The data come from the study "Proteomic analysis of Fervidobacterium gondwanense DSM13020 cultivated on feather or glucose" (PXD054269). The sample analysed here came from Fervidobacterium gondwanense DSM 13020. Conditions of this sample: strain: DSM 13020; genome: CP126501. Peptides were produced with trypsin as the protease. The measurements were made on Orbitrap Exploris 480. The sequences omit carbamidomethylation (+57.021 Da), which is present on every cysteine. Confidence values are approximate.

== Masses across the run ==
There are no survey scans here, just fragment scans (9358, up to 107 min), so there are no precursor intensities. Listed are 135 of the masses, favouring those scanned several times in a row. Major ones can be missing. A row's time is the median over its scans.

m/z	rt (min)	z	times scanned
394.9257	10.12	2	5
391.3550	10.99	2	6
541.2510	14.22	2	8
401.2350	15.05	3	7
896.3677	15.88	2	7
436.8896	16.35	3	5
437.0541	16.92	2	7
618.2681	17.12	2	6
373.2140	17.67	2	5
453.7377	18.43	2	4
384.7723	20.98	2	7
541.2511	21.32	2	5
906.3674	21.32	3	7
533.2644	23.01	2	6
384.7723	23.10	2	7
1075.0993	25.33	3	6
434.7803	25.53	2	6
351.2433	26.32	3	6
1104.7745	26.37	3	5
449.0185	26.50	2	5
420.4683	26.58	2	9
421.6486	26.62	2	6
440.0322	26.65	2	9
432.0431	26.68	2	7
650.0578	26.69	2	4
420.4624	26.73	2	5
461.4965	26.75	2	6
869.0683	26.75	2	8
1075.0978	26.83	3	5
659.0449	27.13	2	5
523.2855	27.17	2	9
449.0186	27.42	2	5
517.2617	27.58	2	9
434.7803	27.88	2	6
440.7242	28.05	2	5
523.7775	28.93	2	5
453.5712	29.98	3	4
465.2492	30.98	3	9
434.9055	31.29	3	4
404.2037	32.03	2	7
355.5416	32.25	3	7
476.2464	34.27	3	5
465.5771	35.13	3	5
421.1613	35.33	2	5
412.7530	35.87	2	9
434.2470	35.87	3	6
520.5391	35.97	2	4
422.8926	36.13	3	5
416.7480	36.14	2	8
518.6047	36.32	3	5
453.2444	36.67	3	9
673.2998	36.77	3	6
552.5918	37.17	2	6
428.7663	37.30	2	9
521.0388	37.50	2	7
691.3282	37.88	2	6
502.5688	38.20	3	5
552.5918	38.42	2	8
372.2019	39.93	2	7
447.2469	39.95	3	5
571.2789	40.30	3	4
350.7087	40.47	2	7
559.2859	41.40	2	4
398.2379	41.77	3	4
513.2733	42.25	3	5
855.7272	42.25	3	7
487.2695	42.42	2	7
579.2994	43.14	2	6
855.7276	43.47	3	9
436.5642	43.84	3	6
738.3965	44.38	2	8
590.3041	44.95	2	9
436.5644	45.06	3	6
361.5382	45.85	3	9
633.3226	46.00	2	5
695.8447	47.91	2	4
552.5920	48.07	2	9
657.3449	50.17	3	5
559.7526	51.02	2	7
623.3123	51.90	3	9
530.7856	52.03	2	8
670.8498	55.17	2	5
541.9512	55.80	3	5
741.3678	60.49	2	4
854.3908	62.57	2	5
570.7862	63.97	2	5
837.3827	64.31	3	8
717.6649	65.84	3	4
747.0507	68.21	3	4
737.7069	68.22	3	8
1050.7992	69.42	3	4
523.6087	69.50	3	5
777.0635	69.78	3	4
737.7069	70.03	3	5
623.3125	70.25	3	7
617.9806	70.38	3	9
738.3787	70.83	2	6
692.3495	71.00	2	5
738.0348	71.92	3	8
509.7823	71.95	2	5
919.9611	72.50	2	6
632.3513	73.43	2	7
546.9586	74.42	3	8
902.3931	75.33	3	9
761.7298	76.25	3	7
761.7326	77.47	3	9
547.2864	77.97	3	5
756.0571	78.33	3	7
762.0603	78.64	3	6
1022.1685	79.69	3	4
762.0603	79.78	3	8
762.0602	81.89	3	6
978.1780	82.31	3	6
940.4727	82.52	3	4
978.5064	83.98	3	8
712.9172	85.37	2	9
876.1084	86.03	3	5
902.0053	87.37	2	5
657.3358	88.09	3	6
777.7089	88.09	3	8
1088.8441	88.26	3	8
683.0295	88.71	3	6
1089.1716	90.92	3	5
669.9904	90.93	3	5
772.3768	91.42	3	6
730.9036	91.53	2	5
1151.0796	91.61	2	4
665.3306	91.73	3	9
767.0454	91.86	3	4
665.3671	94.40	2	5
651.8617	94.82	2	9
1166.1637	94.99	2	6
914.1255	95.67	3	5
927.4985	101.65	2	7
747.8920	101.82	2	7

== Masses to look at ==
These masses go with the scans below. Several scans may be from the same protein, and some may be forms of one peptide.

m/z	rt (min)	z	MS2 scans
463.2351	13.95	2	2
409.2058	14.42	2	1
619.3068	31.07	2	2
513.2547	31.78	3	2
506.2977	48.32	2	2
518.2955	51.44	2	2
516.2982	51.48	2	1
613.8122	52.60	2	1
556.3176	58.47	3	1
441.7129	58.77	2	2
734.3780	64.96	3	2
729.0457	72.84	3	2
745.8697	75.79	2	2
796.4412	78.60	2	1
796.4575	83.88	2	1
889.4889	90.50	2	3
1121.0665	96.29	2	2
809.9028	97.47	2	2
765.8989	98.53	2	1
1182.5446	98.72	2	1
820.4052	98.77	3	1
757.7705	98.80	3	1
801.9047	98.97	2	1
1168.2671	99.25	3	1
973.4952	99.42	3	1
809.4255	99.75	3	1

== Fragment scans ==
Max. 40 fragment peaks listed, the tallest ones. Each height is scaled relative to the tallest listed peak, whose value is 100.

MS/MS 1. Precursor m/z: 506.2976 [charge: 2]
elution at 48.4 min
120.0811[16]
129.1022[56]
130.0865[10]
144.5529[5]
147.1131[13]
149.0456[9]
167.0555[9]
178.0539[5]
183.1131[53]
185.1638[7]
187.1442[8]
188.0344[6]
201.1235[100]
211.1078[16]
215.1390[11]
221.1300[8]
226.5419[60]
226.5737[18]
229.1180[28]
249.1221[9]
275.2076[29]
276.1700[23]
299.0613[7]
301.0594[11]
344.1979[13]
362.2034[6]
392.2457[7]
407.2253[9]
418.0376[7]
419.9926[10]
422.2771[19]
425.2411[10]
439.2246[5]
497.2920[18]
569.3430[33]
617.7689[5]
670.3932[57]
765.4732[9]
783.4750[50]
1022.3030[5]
Fragment matches: 147.1131: y1; 275.2076: y2; 422.2771: y3; 569.3430: y4; 670.3932: y5; 783.4750: y6; 392.2457: y6^2; 229.1180: b2; 129.1022: y1-H2O; 130.0865: y1-NH3; 765.4732: y6-H2O; 211.1078: b2-H2O; 425.2411: b4-H2O; 201.1235: a2; 497.2920: p-H2O^2; 187.1442: int. LT-CO; 215.1390: int. LT; 221.1300: int. TF-CO; 249.1221: int. TF; 276.1700: int. FK; 120.0811: immonium F
Ranking:
- EVLTFFKK (prob. 0.99)

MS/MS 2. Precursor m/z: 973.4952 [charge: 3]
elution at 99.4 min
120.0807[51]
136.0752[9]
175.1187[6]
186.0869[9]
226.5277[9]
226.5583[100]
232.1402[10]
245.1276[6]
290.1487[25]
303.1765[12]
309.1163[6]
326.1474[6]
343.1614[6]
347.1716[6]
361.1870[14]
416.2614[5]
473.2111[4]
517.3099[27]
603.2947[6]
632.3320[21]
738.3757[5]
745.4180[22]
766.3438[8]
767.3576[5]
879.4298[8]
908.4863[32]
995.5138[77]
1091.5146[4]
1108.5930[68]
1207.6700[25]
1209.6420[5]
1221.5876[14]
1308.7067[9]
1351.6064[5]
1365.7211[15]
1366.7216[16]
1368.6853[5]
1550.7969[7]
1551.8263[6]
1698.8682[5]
Fragment matches: 175.1187: y1; 232.1402: y2; 303.1765: y3; 416.2614: y4; 517.3099: y5; 632.3320: y6; 745.4180: y7; 908.4863: y8; 995.5138: y9; 1108.5930: y10; 1207.6700: y11; 1308.7067: y12; 1365.7211: y13; 1550.7969: y15; 290.1487: b3; 361.1870: b4; 603.2947: b7; 766.3438: b8; 879.4298: b9; 1221.5876: b12; 1368.6853: b13; 1351.6064: b13-NH3; 186.0869: int. QG; 343.1614: int. LND; 347.1716: int. FAQ; 120.0807: immonium F; 136.0752: immonium Y; 1366.7216: y13 iso1
Ranking:
- AAFAQGGYLNDIFGQGTVLSYIDTIAGR (prob. 0.99)

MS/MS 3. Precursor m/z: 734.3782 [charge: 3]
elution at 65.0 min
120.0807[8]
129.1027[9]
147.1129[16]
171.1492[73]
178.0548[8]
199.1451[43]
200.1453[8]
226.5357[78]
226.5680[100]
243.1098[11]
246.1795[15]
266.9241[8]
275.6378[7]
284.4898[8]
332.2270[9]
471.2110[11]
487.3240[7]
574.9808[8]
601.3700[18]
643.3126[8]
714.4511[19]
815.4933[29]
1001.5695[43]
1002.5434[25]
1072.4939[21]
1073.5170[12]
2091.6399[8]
Fragment matches: 147.1129: y1; 246.1795: y2; 487.3240: y4; 601.3700: y5; 714.4511: y6; 815.4933: y7; 1001.5695: y9; 199.1451: b2; 1072.4939: b10; 129.1027: y1-H2O; 171.1492: a2; 243.1098: int. NQ; 471.2110: int. FWH; 120.0807: immonium F
Ranking:
- VVFWHAM[Oxidation]GGAQGETLNQIVK (prob. 0.90)

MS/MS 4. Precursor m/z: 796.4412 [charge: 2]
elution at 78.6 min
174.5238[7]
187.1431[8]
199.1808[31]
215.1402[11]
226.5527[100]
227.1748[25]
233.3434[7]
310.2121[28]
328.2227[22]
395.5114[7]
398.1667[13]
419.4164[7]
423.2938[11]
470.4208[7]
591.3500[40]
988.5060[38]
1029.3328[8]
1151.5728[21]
Fragment matches: 591.3500: y5; 988.5060: y9; 1151.5728: y10; 227.1748: b2; 328.2227: b3; 310.2121: b3-H2O; 423.2938: b4-H2O; 199.1808: a2; 187.1431: int. IT-CO; 215.1402: int. IT; 398.1667: int. PNAD
Ranking:
- IITIYPNADPSFIK (prob. 0.90)

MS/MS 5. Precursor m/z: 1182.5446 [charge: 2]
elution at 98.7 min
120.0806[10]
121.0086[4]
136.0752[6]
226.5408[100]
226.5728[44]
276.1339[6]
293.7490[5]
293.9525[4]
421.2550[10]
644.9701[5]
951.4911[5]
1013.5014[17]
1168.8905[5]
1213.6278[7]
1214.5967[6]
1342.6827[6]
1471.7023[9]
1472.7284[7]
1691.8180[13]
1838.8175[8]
Fragment matches: 421.2550: y3; 1013.5014: y9; 1213.6278: y11; 1342.6827: y12; 1471.7023: y13; 1691.8180: y15; 120.0806: immonium F; 136.0752: immonium Y
Ranking:
- YSFQFGYEESIGYVTGDFVR (prob. 0.90)

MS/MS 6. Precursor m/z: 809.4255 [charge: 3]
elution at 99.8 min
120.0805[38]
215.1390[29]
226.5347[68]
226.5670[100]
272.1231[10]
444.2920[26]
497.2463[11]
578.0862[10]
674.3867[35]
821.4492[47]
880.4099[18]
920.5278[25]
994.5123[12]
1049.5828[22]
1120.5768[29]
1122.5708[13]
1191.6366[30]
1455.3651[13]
Fragment matches: 444.2920: y4; 674.3867: y6; 821.4492: y7; 920.5278: y8; 1049.5828: y9; 1191.6366: y11; 215.1390: a2; 272.1231: int. PSS; 120.0805: immonium F
Ranking:
- EIPSSYAVAGFIAAEVFTEGLVR (prob. 0.90)

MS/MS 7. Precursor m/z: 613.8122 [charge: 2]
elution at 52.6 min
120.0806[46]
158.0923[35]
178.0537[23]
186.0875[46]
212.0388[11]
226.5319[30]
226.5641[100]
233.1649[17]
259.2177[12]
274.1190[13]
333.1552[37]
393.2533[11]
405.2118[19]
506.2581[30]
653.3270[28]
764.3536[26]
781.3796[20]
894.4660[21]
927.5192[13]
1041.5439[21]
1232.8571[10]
Fragment matches: 405.2118: y4; 506.2581: y5; 653.3270: y6; 781.3796: y7; 894.4660: y8; 1041.5439: y9; 186.0875: b2; 333.1552: b3; 764.3536: y7-NH3; 158.0923: a2; 120.0806: immonium F
Ranking:
- NAFIQFTGNSK (prob. 0.99)

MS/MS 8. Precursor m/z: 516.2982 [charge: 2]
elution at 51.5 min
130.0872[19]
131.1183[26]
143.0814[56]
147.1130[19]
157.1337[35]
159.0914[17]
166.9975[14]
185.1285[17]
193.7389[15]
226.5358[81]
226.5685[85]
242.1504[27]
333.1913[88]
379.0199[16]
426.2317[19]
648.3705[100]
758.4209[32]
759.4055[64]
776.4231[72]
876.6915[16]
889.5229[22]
Fragment matches: 147.1130: y1; 333.1913: y2; 648.3705: y5; 776.4231: y6; 889.5229: y7; 143.0814: b2; 130.0872: y1-NH3; 758.4209: y6-H2O; 759.4055: y6-NH3; 157.1337: int. AL-CO; 185.1285: int. AL; 242.1504: int. LQ; 159.0914: immonium W
Ranking:
- AALQTTIWK (prob. 0.99)

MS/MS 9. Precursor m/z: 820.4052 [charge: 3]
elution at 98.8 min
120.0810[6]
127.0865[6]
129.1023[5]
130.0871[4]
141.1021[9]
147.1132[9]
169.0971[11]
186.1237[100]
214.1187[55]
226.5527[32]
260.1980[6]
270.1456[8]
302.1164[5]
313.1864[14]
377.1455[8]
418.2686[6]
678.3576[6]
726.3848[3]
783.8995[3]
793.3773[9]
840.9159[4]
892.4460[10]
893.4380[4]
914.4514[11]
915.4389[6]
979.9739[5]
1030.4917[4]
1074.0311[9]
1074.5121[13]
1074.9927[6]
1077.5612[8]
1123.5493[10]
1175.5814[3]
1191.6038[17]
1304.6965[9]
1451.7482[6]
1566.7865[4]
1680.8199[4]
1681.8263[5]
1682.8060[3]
Fragment matches: 147.1132: y1; 260.1980: y2; 418.2686: y4; 678.3576: y6; 793.3773: y7; 892.4460: y8; 1077.5612: y10; 1191.6038: y11; 1304.6965: y12; 1451.7482: y13; 726.3848: y13^2; 1566.7865: y14; 783.8995: y14^2; 1680.8199: y15; 840.9159: y15^2; 914.4514: y16^2; 979.9739: y17^2; 1030.4917: y18^2; 1123.5493: y20^2; 214.1187: b2; 313.1864: b3; 129.1023: y1-H2O; 130.0871: y1-NH3; 186.1237: a2; 377.1455: int. FND; 120.0810: immonium F; 1681.8263: y15 iso1
Ranking:
- NVVSTMFNDFINGKVDMESAIK (prob. 0.99)

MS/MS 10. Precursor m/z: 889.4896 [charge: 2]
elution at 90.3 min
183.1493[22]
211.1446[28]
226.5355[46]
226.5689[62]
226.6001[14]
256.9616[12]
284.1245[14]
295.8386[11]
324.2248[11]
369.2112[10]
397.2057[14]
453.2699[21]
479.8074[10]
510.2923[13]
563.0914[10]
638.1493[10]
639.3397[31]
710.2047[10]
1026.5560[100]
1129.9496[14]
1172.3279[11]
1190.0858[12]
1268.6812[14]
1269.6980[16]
Fragment matches: 1026.5560: y9; 1268.6812: y11; 284.1245: b3; 397.2057: b4; 510.2923: b5; 639.3397: b6; 369.2112: a4; 453.2699: int. PLLE
Ranking:
- ADPLLEIPLQQIDNAK (prob. 0.90)

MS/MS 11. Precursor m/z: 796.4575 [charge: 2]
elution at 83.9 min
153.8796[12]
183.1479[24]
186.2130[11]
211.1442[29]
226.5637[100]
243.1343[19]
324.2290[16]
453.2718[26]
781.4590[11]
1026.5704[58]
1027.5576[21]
Against scan 10, the neutral mass is about 186.06 Da lighter. Shared peaks include that scan's y9. Moved by the same mass: scan 10's b4 to 211.1442 (b2 here), b5 to 324.2290 (b3 here), b6 to 453.2718 (b4 here).
Fragment matches: 1026.5704: y9; 211.1442: b2; 324.2290: b3; 453.2718: b4; 183.1479: a2; 243.1343: int. LE
Ranking:
- PLLEIPLQQIDNAK (prob. 0.90)

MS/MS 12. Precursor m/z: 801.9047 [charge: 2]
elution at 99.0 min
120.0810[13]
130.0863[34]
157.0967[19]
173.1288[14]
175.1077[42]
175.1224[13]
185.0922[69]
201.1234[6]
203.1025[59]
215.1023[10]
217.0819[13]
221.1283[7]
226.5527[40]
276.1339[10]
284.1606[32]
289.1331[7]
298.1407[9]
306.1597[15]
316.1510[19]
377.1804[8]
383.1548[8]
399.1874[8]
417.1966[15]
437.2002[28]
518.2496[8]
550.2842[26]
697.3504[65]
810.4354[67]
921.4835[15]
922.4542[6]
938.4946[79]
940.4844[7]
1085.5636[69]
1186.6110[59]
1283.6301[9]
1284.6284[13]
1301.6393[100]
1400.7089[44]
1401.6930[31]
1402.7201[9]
Fragment matches: 306.1597: y2; 437.2002: y3; 550.2842: y4; 697.3504: y5; 810.4354: y6; 938.4946: y7; 1085.5636: y8; 1186.6110: y9; 1301.6393: y10; 1400.7089: y11; 203.1025: b2; 417.1966: b4; 518.2496: b5; 289.1331: y2-NH3; 1283.6301: y10-H2O; 185.0922: b2-H2O; 284.1606: b3-H2O; 399.1874: b4-H2O; 175.1077: a2; 173.1288: int. TV-CO; 201.1234: int. TV; 215.1023: int. VD; 217.0819: int. DT; 276.1339: int. FQ; 298.1407: int. TVD-H2O; 316.1510: int. TVD; 377.1804: int. TFQ; 120.0810: immonium F; 1284.6284: y10-H2O iso1
Ranking:
- TTVDTFQIFLMMR (prob. 0.99)

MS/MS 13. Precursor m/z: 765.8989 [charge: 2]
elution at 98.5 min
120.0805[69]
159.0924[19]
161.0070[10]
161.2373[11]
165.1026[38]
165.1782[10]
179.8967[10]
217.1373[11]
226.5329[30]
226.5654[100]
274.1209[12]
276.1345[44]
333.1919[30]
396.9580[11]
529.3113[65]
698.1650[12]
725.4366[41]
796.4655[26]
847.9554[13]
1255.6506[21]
Fragment matches: 333.1919: y2; 529.3113: y4; 725.4366: y6; 796.4655: y7; 1255.6506: y10; 276.1345: b2; 120.0805: immonium F; 159.0924: immonium W
Ranking:
- FQWSWAPVPVWK (prob. 0.90)

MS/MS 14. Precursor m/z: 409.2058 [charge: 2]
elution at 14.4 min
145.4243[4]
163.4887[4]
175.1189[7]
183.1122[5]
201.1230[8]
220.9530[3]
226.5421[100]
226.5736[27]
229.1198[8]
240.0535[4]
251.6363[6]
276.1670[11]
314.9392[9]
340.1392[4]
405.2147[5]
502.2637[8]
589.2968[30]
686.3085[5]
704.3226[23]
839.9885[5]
Fragment matches: 175.1189: y1; 276.1670: y2; 405.2147: y3; 502.2637: y4; 251.6363: y4^2; 589.2968: y5; 704.3226: y6; 229.1198: b2; 686.3085: y6-H2O; 201.1230: a2
Ranking:
- IDSPETR (prob. 0.99)

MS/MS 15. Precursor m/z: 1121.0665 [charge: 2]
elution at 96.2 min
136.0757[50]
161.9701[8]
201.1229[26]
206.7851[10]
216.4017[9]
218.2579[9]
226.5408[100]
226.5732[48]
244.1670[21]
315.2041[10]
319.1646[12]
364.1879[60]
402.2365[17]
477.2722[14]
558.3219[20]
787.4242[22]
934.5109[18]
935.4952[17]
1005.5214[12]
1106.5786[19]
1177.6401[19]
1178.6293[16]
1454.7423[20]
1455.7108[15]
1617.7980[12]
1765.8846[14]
Fragment matches: 244.1670: y2; 315.2041: y3; 402.2365: y4; 558.3219: y6; 787.4242: y9; 934.5109: y10; 1005.5214: y11; 1106.5786: y12; 1177.6401: y13; 1454.7423: y15; 1617.7980: y16; 201.1229: b2; 364.1879: b3; 477.2722: b4; 136.0757: immonium Y
Ranking:
- SLYIFYYNATAFSAAGVSAPK (prob. 0.99)

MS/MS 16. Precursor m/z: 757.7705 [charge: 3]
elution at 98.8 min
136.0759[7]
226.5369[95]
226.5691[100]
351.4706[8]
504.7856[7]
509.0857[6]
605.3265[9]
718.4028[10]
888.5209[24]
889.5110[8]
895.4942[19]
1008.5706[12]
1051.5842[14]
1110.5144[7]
Fragment matches: 605.3265: y5; 718.4028: y6; 888.5209: y8; 1051.5842: y9; 895.4942: b8; 1008.5706: b9; 504.7856: b9^2; 136.0759: immonium Y
Ranking:
- LVEKNPDVIVIYGLITDTIR (prob. 0.90)

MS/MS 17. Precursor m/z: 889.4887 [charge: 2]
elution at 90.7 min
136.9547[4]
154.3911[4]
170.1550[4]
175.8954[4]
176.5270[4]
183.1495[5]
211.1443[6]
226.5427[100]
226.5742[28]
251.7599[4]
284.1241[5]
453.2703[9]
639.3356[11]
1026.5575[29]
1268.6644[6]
The same precursor as scan 10 and at about the same time. The peaks in common include scan 10's b3, b6, y9 and y11.
Fragment matches: 1026.5575: y9; 1268.6644: y11; 284.1241: b3; 639.3356: b6; 453.2703: int. PLLE
Ranking:
- ADPLLEIPLQQIDNAK (prob. 0.90)

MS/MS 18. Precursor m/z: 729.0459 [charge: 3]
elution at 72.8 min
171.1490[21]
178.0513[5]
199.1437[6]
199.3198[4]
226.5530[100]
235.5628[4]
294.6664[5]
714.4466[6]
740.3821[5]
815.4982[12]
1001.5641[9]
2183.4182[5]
Against scan 3, this peptide measures about 16.00 Da lighter. The peaks in common include scan 3's b2, y6, y7 and y9.
Fragment matches: 714.4466: y6; 815.4982: y7; 1001.5641: y9; 199.1437: b2; 740.3821: b6; 171.1490: a2
Ranking:
- VVFWHAMGGAQGETLNQIVK (prob. 0.90)

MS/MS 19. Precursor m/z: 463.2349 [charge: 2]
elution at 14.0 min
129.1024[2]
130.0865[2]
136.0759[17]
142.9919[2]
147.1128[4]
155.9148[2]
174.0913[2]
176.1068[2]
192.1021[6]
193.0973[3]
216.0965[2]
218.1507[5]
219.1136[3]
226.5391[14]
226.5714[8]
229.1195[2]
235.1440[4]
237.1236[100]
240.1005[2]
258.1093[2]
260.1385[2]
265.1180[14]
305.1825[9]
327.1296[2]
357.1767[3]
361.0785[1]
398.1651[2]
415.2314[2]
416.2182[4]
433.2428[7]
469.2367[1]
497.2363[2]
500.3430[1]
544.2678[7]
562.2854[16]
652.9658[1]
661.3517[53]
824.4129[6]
Fragment matches: 147.1128: y1; 218.1507: y2; 305.1825: y3; 433.2428: y4; 562.2854: y5; 661.3517: y6; 824.4129: y7; 265.1180: b2; 129.1024: y1-H2O; 130.0865: y1-NH3; 415.2314: y4-H2O; 416.2182: y4-NH3; 544.2678: y5-H2O; 237.1236: a2; 216.0965: int. QS; 229.1195: int. VE; 240.1005: int. EQ-H2O; 258.1093: int. EQ; 357.1767: int. VEQ; 136.0759: immonium Y
Ranking:
- TYVEQSAK (prob. 0.99)

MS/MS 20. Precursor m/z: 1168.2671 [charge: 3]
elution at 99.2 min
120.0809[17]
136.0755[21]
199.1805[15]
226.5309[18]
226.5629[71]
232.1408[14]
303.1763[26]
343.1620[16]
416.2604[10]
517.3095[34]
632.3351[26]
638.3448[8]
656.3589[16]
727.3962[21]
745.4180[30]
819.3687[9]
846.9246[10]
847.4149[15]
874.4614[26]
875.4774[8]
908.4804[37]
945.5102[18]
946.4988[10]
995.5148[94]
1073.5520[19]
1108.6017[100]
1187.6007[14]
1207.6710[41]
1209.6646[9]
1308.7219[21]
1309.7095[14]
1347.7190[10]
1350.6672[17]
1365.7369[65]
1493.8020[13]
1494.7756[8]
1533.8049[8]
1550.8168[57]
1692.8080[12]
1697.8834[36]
Relative to scan 2, the neutral mass is about 584.32 Da heavier. The peaks in common include scan 2's y7, y8, y9, y10, y11, y12, y13 and y15. Shifted by that mass: scan 2's b3 to 874.4614 (b8 here), b4 to 945.5102 (b9 here), b7 to 1187.6007 (b12 here), b8 to 1350.6672 (b13 here).
Fragment matches: 232.1408: y2; 303.1763: y3; 416.2604: y4; 517.3095: y5; 632.3351: y6; 745.4180: y7; 908.4804: y8; 995.5148: y9; 1108.6017: y10; 1207.6710: y11; 1308.7219: y12; 1365.7369: y13; 1493.8020: y14; 1550.8168: y15; 1697.8834: y16; 656.3589: b6; 727.3962: b7; 874.4614: b8; 945.5102: b9; 1073.5520: b10; 1187.6007: b12; 1350.6672: b13; 1692.8080: b16; 846.9246: b16^2; 1347.7190: y13-H2O; 1533.8049: y15-NH3; 638.3448: b6-H2O; 199.1805: a2; 343.1620: int. LND; 120.0809: immonium F; 136.0755: immonium Y
Ranking:
- LLDDKAAFAQGGYLNDIFGQGTVLSYIDTIAGR (prob. 0.99)

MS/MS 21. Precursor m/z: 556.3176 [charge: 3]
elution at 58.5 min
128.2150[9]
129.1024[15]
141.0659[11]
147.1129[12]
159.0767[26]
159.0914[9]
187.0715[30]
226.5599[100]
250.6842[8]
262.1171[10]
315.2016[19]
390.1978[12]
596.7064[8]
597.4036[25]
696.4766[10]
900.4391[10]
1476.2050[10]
Fragment matches: 147.1129: y1; 315.2016: y3; 900.4391: y8; 597.4036: b5; 696.4766: b6; 129.1024: y1-H2O
Ranking:
- KIELIVADDQLNPAK (prob. 0.90)

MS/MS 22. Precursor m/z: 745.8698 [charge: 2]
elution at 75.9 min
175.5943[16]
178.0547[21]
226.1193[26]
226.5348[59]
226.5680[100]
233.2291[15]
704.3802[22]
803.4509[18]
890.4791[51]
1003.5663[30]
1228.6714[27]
Fragment matches: 704.3802: y5; 803.4509: y6; 890.4791: y7; 1003.5663: y8; 1228.6714: y10
Ranking:
- M[Oxidation]DPQLSVWTEIR (prob. 0.90)

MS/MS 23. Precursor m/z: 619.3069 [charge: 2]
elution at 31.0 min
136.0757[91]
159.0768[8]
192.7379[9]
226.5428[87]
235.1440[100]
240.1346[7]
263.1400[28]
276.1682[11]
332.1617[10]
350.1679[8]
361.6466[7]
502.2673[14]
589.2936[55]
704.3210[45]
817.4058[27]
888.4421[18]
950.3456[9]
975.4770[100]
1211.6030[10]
Compared with scan 14, this peptide measures about 420.20 Da heavier. The peaks in common include scan 14's y2, y4, y5 and y6.
Fragment matches: 276.1682: y2; 502.2673: y4; 589.2936: y5; 704.3210: y6; 817.4058: y7; 888.4421: y8; 975.4770: y9; 263.1400: b2; 350.1679: b3; 332.1617: b3-H2O; 235.1440: a2; 159.0768: int. SA; 136.0757: immonium Y
Ranking:
- YVSAIDSPETR (prob. 0.99)

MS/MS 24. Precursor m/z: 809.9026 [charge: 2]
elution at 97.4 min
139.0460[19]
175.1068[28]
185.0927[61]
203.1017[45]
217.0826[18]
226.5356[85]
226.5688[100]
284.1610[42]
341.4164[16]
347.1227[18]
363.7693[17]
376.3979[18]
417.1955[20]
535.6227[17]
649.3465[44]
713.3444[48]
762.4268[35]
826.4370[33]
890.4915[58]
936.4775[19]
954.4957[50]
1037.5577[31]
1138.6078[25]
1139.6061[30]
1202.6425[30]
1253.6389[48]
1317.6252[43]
Against scan 12, the neutral mass is about 16.00 Da heavier. The peaks in common include that scan's b2 and b4. Shifted by that mass: scan 12's y5 to 713.3444, y7 to 954.4957, y10 to 1317.6252.
Fragment matches: 713.3444: y5; 954.4957: y7; 1317.6252: y10; 203.1017: b2; 417.1955: b4; 649.3465: y5-CH4SO; 762.4268: y6-CH4SO; 890.4915: y7-CH4SO; 1037.5577: y8-CH4SO; 1138.6078: y9-CH4SO; 185.0927: b2-H2O; 284.1610: b3-H2O; 175.1068: a2; 1139.6061: y9-CH4SO iso1
Ranking:
- TTVDTFQIFLM[Oxidation]MR (prob. 0.55)
- TTVDTFQIFLMM[Oxidation]R (prob. 0.40)
Same sequence; the site is what is uncertain.

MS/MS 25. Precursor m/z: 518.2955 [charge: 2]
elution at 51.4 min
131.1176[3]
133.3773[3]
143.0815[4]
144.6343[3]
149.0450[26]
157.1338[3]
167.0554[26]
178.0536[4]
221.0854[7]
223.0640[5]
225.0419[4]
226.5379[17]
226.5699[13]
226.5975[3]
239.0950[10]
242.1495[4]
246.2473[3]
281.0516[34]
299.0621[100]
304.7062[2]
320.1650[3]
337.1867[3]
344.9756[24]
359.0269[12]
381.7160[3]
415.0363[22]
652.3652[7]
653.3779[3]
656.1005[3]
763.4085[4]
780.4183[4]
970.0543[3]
Fragment matches: 337.1867: y2; 652.3652: y5; 780.4183: y6; 143.0815: b2; 320.1650: y2-NH3; 763.4085: y6-NH3; 381.7160: y6-H2O^2
Ranking:
- AALQTTIW[Trp->Kynurenin]K (prob. 0.40)

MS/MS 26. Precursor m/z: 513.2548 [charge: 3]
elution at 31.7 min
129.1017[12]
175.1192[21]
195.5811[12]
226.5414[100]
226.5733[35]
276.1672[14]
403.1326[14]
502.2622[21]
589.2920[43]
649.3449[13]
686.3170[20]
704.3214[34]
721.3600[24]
Compared with scan 23, the neutral mass is about 300.14 Da heavier. Recurring here: that scan's y2, y4, y5 and y6.
Fragment matches: 175.1192: y1; 276.1672: y2; 502.2622: y4; 589.2920: y5; 704.3214: y6; 686.3170: y6-H2O
Ranking:
- DGKYVSAIDSPETR (prob. 0.90)

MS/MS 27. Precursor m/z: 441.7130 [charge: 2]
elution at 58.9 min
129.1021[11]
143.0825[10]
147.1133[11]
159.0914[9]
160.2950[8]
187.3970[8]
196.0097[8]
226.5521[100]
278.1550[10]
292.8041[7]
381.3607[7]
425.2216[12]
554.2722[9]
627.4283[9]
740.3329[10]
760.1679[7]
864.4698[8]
Fragment matches: 147.1133: y1; 278.1550: y2; 425.2216: y3; 554.2722: y4; 740.3329: y5; 143.0825: b2; 129.1021: y1-H2O; 159.0914: immonium W
Ranking:
- AAWEFMK (prob. 0.99)

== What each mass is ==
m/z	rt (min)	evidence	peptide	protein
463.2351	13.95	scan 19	TYVEQSAK	Carbohydrate ABC transporter substrate-binding protein, CUT1 family (A0A1M7SYG6)
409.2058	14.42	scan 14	IDSPETR	Carbohydrate ABC transporter substrate-binding protein, CUT1 family (A0A1M7SYG6)
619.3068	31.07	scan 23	YVSAIDSPETR	Carbohydrate ABC transporter substrate-binding protein, CUT1 family (A0A1M7SYG6)
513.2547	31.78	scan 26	DGKYVSAIDSPETR	Carbohydrate ABC transporter substrate-binding protein, CUT1 family (A0A1M7SYG6)
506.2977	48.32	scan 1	EVLTFFKK	Carbohydrate ABC transporter substrate-binding protein, CUT1 family (A0A1M7SYG6)
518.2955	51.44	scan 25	AALQTTIW[Trp->Kynurenin]K (only a guess)	Carbohydrate ABC transporter substrate-binding protein, CUT1 family (A0A1M7SYG6), if the peptide is right
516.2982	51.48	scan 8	AALQTTIWK	Carbohydrate ABC transporter substrate-binding protein, CUT1 family (A0A1M7SYG6)
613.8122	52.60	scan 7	NAFIQFTGNSK	Amino acid/amide ABC transporter substrate-binding protein, HAAT family (TC 3.A.1.4.-) (A0A1M7RWZ1)
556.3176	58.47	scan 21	KIELIVADDQLNPAK	Amino acid/amide ABC transporter substrate-binding protein, HAAT family (A0A1M7S888)
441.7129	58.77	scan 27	AAWEFMK	Carbohydrate ABC transporter substrate-binding protein, CUT1 family (A0A1M7SYG6)
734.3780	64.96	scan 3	VVFWHAM[Oxidation]GGAQGETLNQIVK	Carbohydrate ABC transporter substrate-binding protein, CUT1 family (A0A1M7SYG6)
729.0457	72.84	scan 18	VVFWHAMGGAQGETLNQIVK	Carbohydrate ABC transporter substrate-binding protein, CUT1 family (A0A1M7SYG6)
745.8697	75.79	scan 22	M[Oxidation]DPQLSVWTEIR	Carbohydrate ABC transporter substrate-binding protein, CUT1 family (A0A1M7SYG6)
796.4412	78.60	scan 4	IITIYPNADPSFIK	Amino acid/amide ABC transporter substrate-binding protein, HAAT family (A0A1M7S888)
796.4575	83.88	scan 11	PLLEIPLQQIDNAK	Carbohydrate ABC transporter substrate-binding protein, CUT1 family (A0A1M7SYG6)
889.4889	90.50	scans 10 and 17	ADPLLEIPLQQIDNAK	Carbohydrate ABC transporter substrate-binding protein, CUT1 family (A0A1M7SYG6)
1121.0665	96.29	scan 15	SLYIFYYNATAFSAAGVSAPK	Carbohydrate ABC transporter substrate-binding protein, CUT1 family (A0A1M7SYG6)
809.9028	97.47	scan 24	TTVDTFQIFLM[Oxidation]MR (site uncertain)	Carbohydrate ABC transporter substrate-binding protein, CUT1 family (A0A1M7SYG6)
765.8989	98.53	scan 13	FQWSWAPVPVWK	Carbohydrate ABC transporter substrate-binding protein, CUT1 family (A0A1M7SYG6)
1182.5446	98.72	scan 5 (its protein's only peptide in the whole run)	YSFQFGYEESIGYVTGDFVR	Phosphoglucomutase (A0A1M7SMK2) (rests on one peptide)
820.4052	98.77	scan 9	NVVSTMFNDFINGKVDMESAIK	Carbohydrate ABC transporter substrate-binding protein, CUT1 family (A0A1M7SYG6)
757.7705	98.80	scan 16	LVEKNPDVIVIYGLITDTIR	Amino acid/amide ABC transporter substrate-binding protein, HAAT family (A0A1M7S888)
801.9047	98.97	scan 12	TTVDTFQIFLMMR	Carbohydrate ABC transporter substrate-binding protein, CUT1 family (A0A1M7SYG6)
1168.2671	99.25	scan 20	LLDDKAAFAQGGYLNDIFGQGTVLSYIDTIAGR	Carbohydrate ABC transporter substrate-binding protein, CUT1 family (A0A1M7SYG6)
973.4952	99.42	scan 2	AAFAQGGYLNDIFGQGTVLSYIDTIAGR	Carbohydrate ABC transporter substrate-binding protein, CUT1 family (A0A1M7SYG6)
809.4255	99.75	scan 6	EIPSSYAVAGFIAAEVFTEGLVR	Amino acid/amide ABC transporter substrate-binding protein, HAAT family (A0A1M7S888)

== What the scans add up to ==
- Scans 1, 2, 3, 8, 9, 10, 11, 12, 13, 14, 15, 17, 18, 19, 20, 22, 23, 24, 26 and 27: 17 peptides of Carbohydrate ABC transporter substrate-binding protein, CUT1 family (SAMN02745226_01350, A0A1M7SYG6). These scans cover residues 22-41, 140-160, 191-203, 213-275, 278-289, 313-319, 342-350 and 355-404 of its 419 residues. Scan 25 may belong here too.
- Scans 4, 6, 16 and 21: 4 peptides of Amino acid/amide ABC transporter substrate-binding protein, HAAT family (SAMN02745226_00639, A0A1M7S888). These scans cover residues 68-82, 215-234, 248-261 and 304-326 of its 386 residues.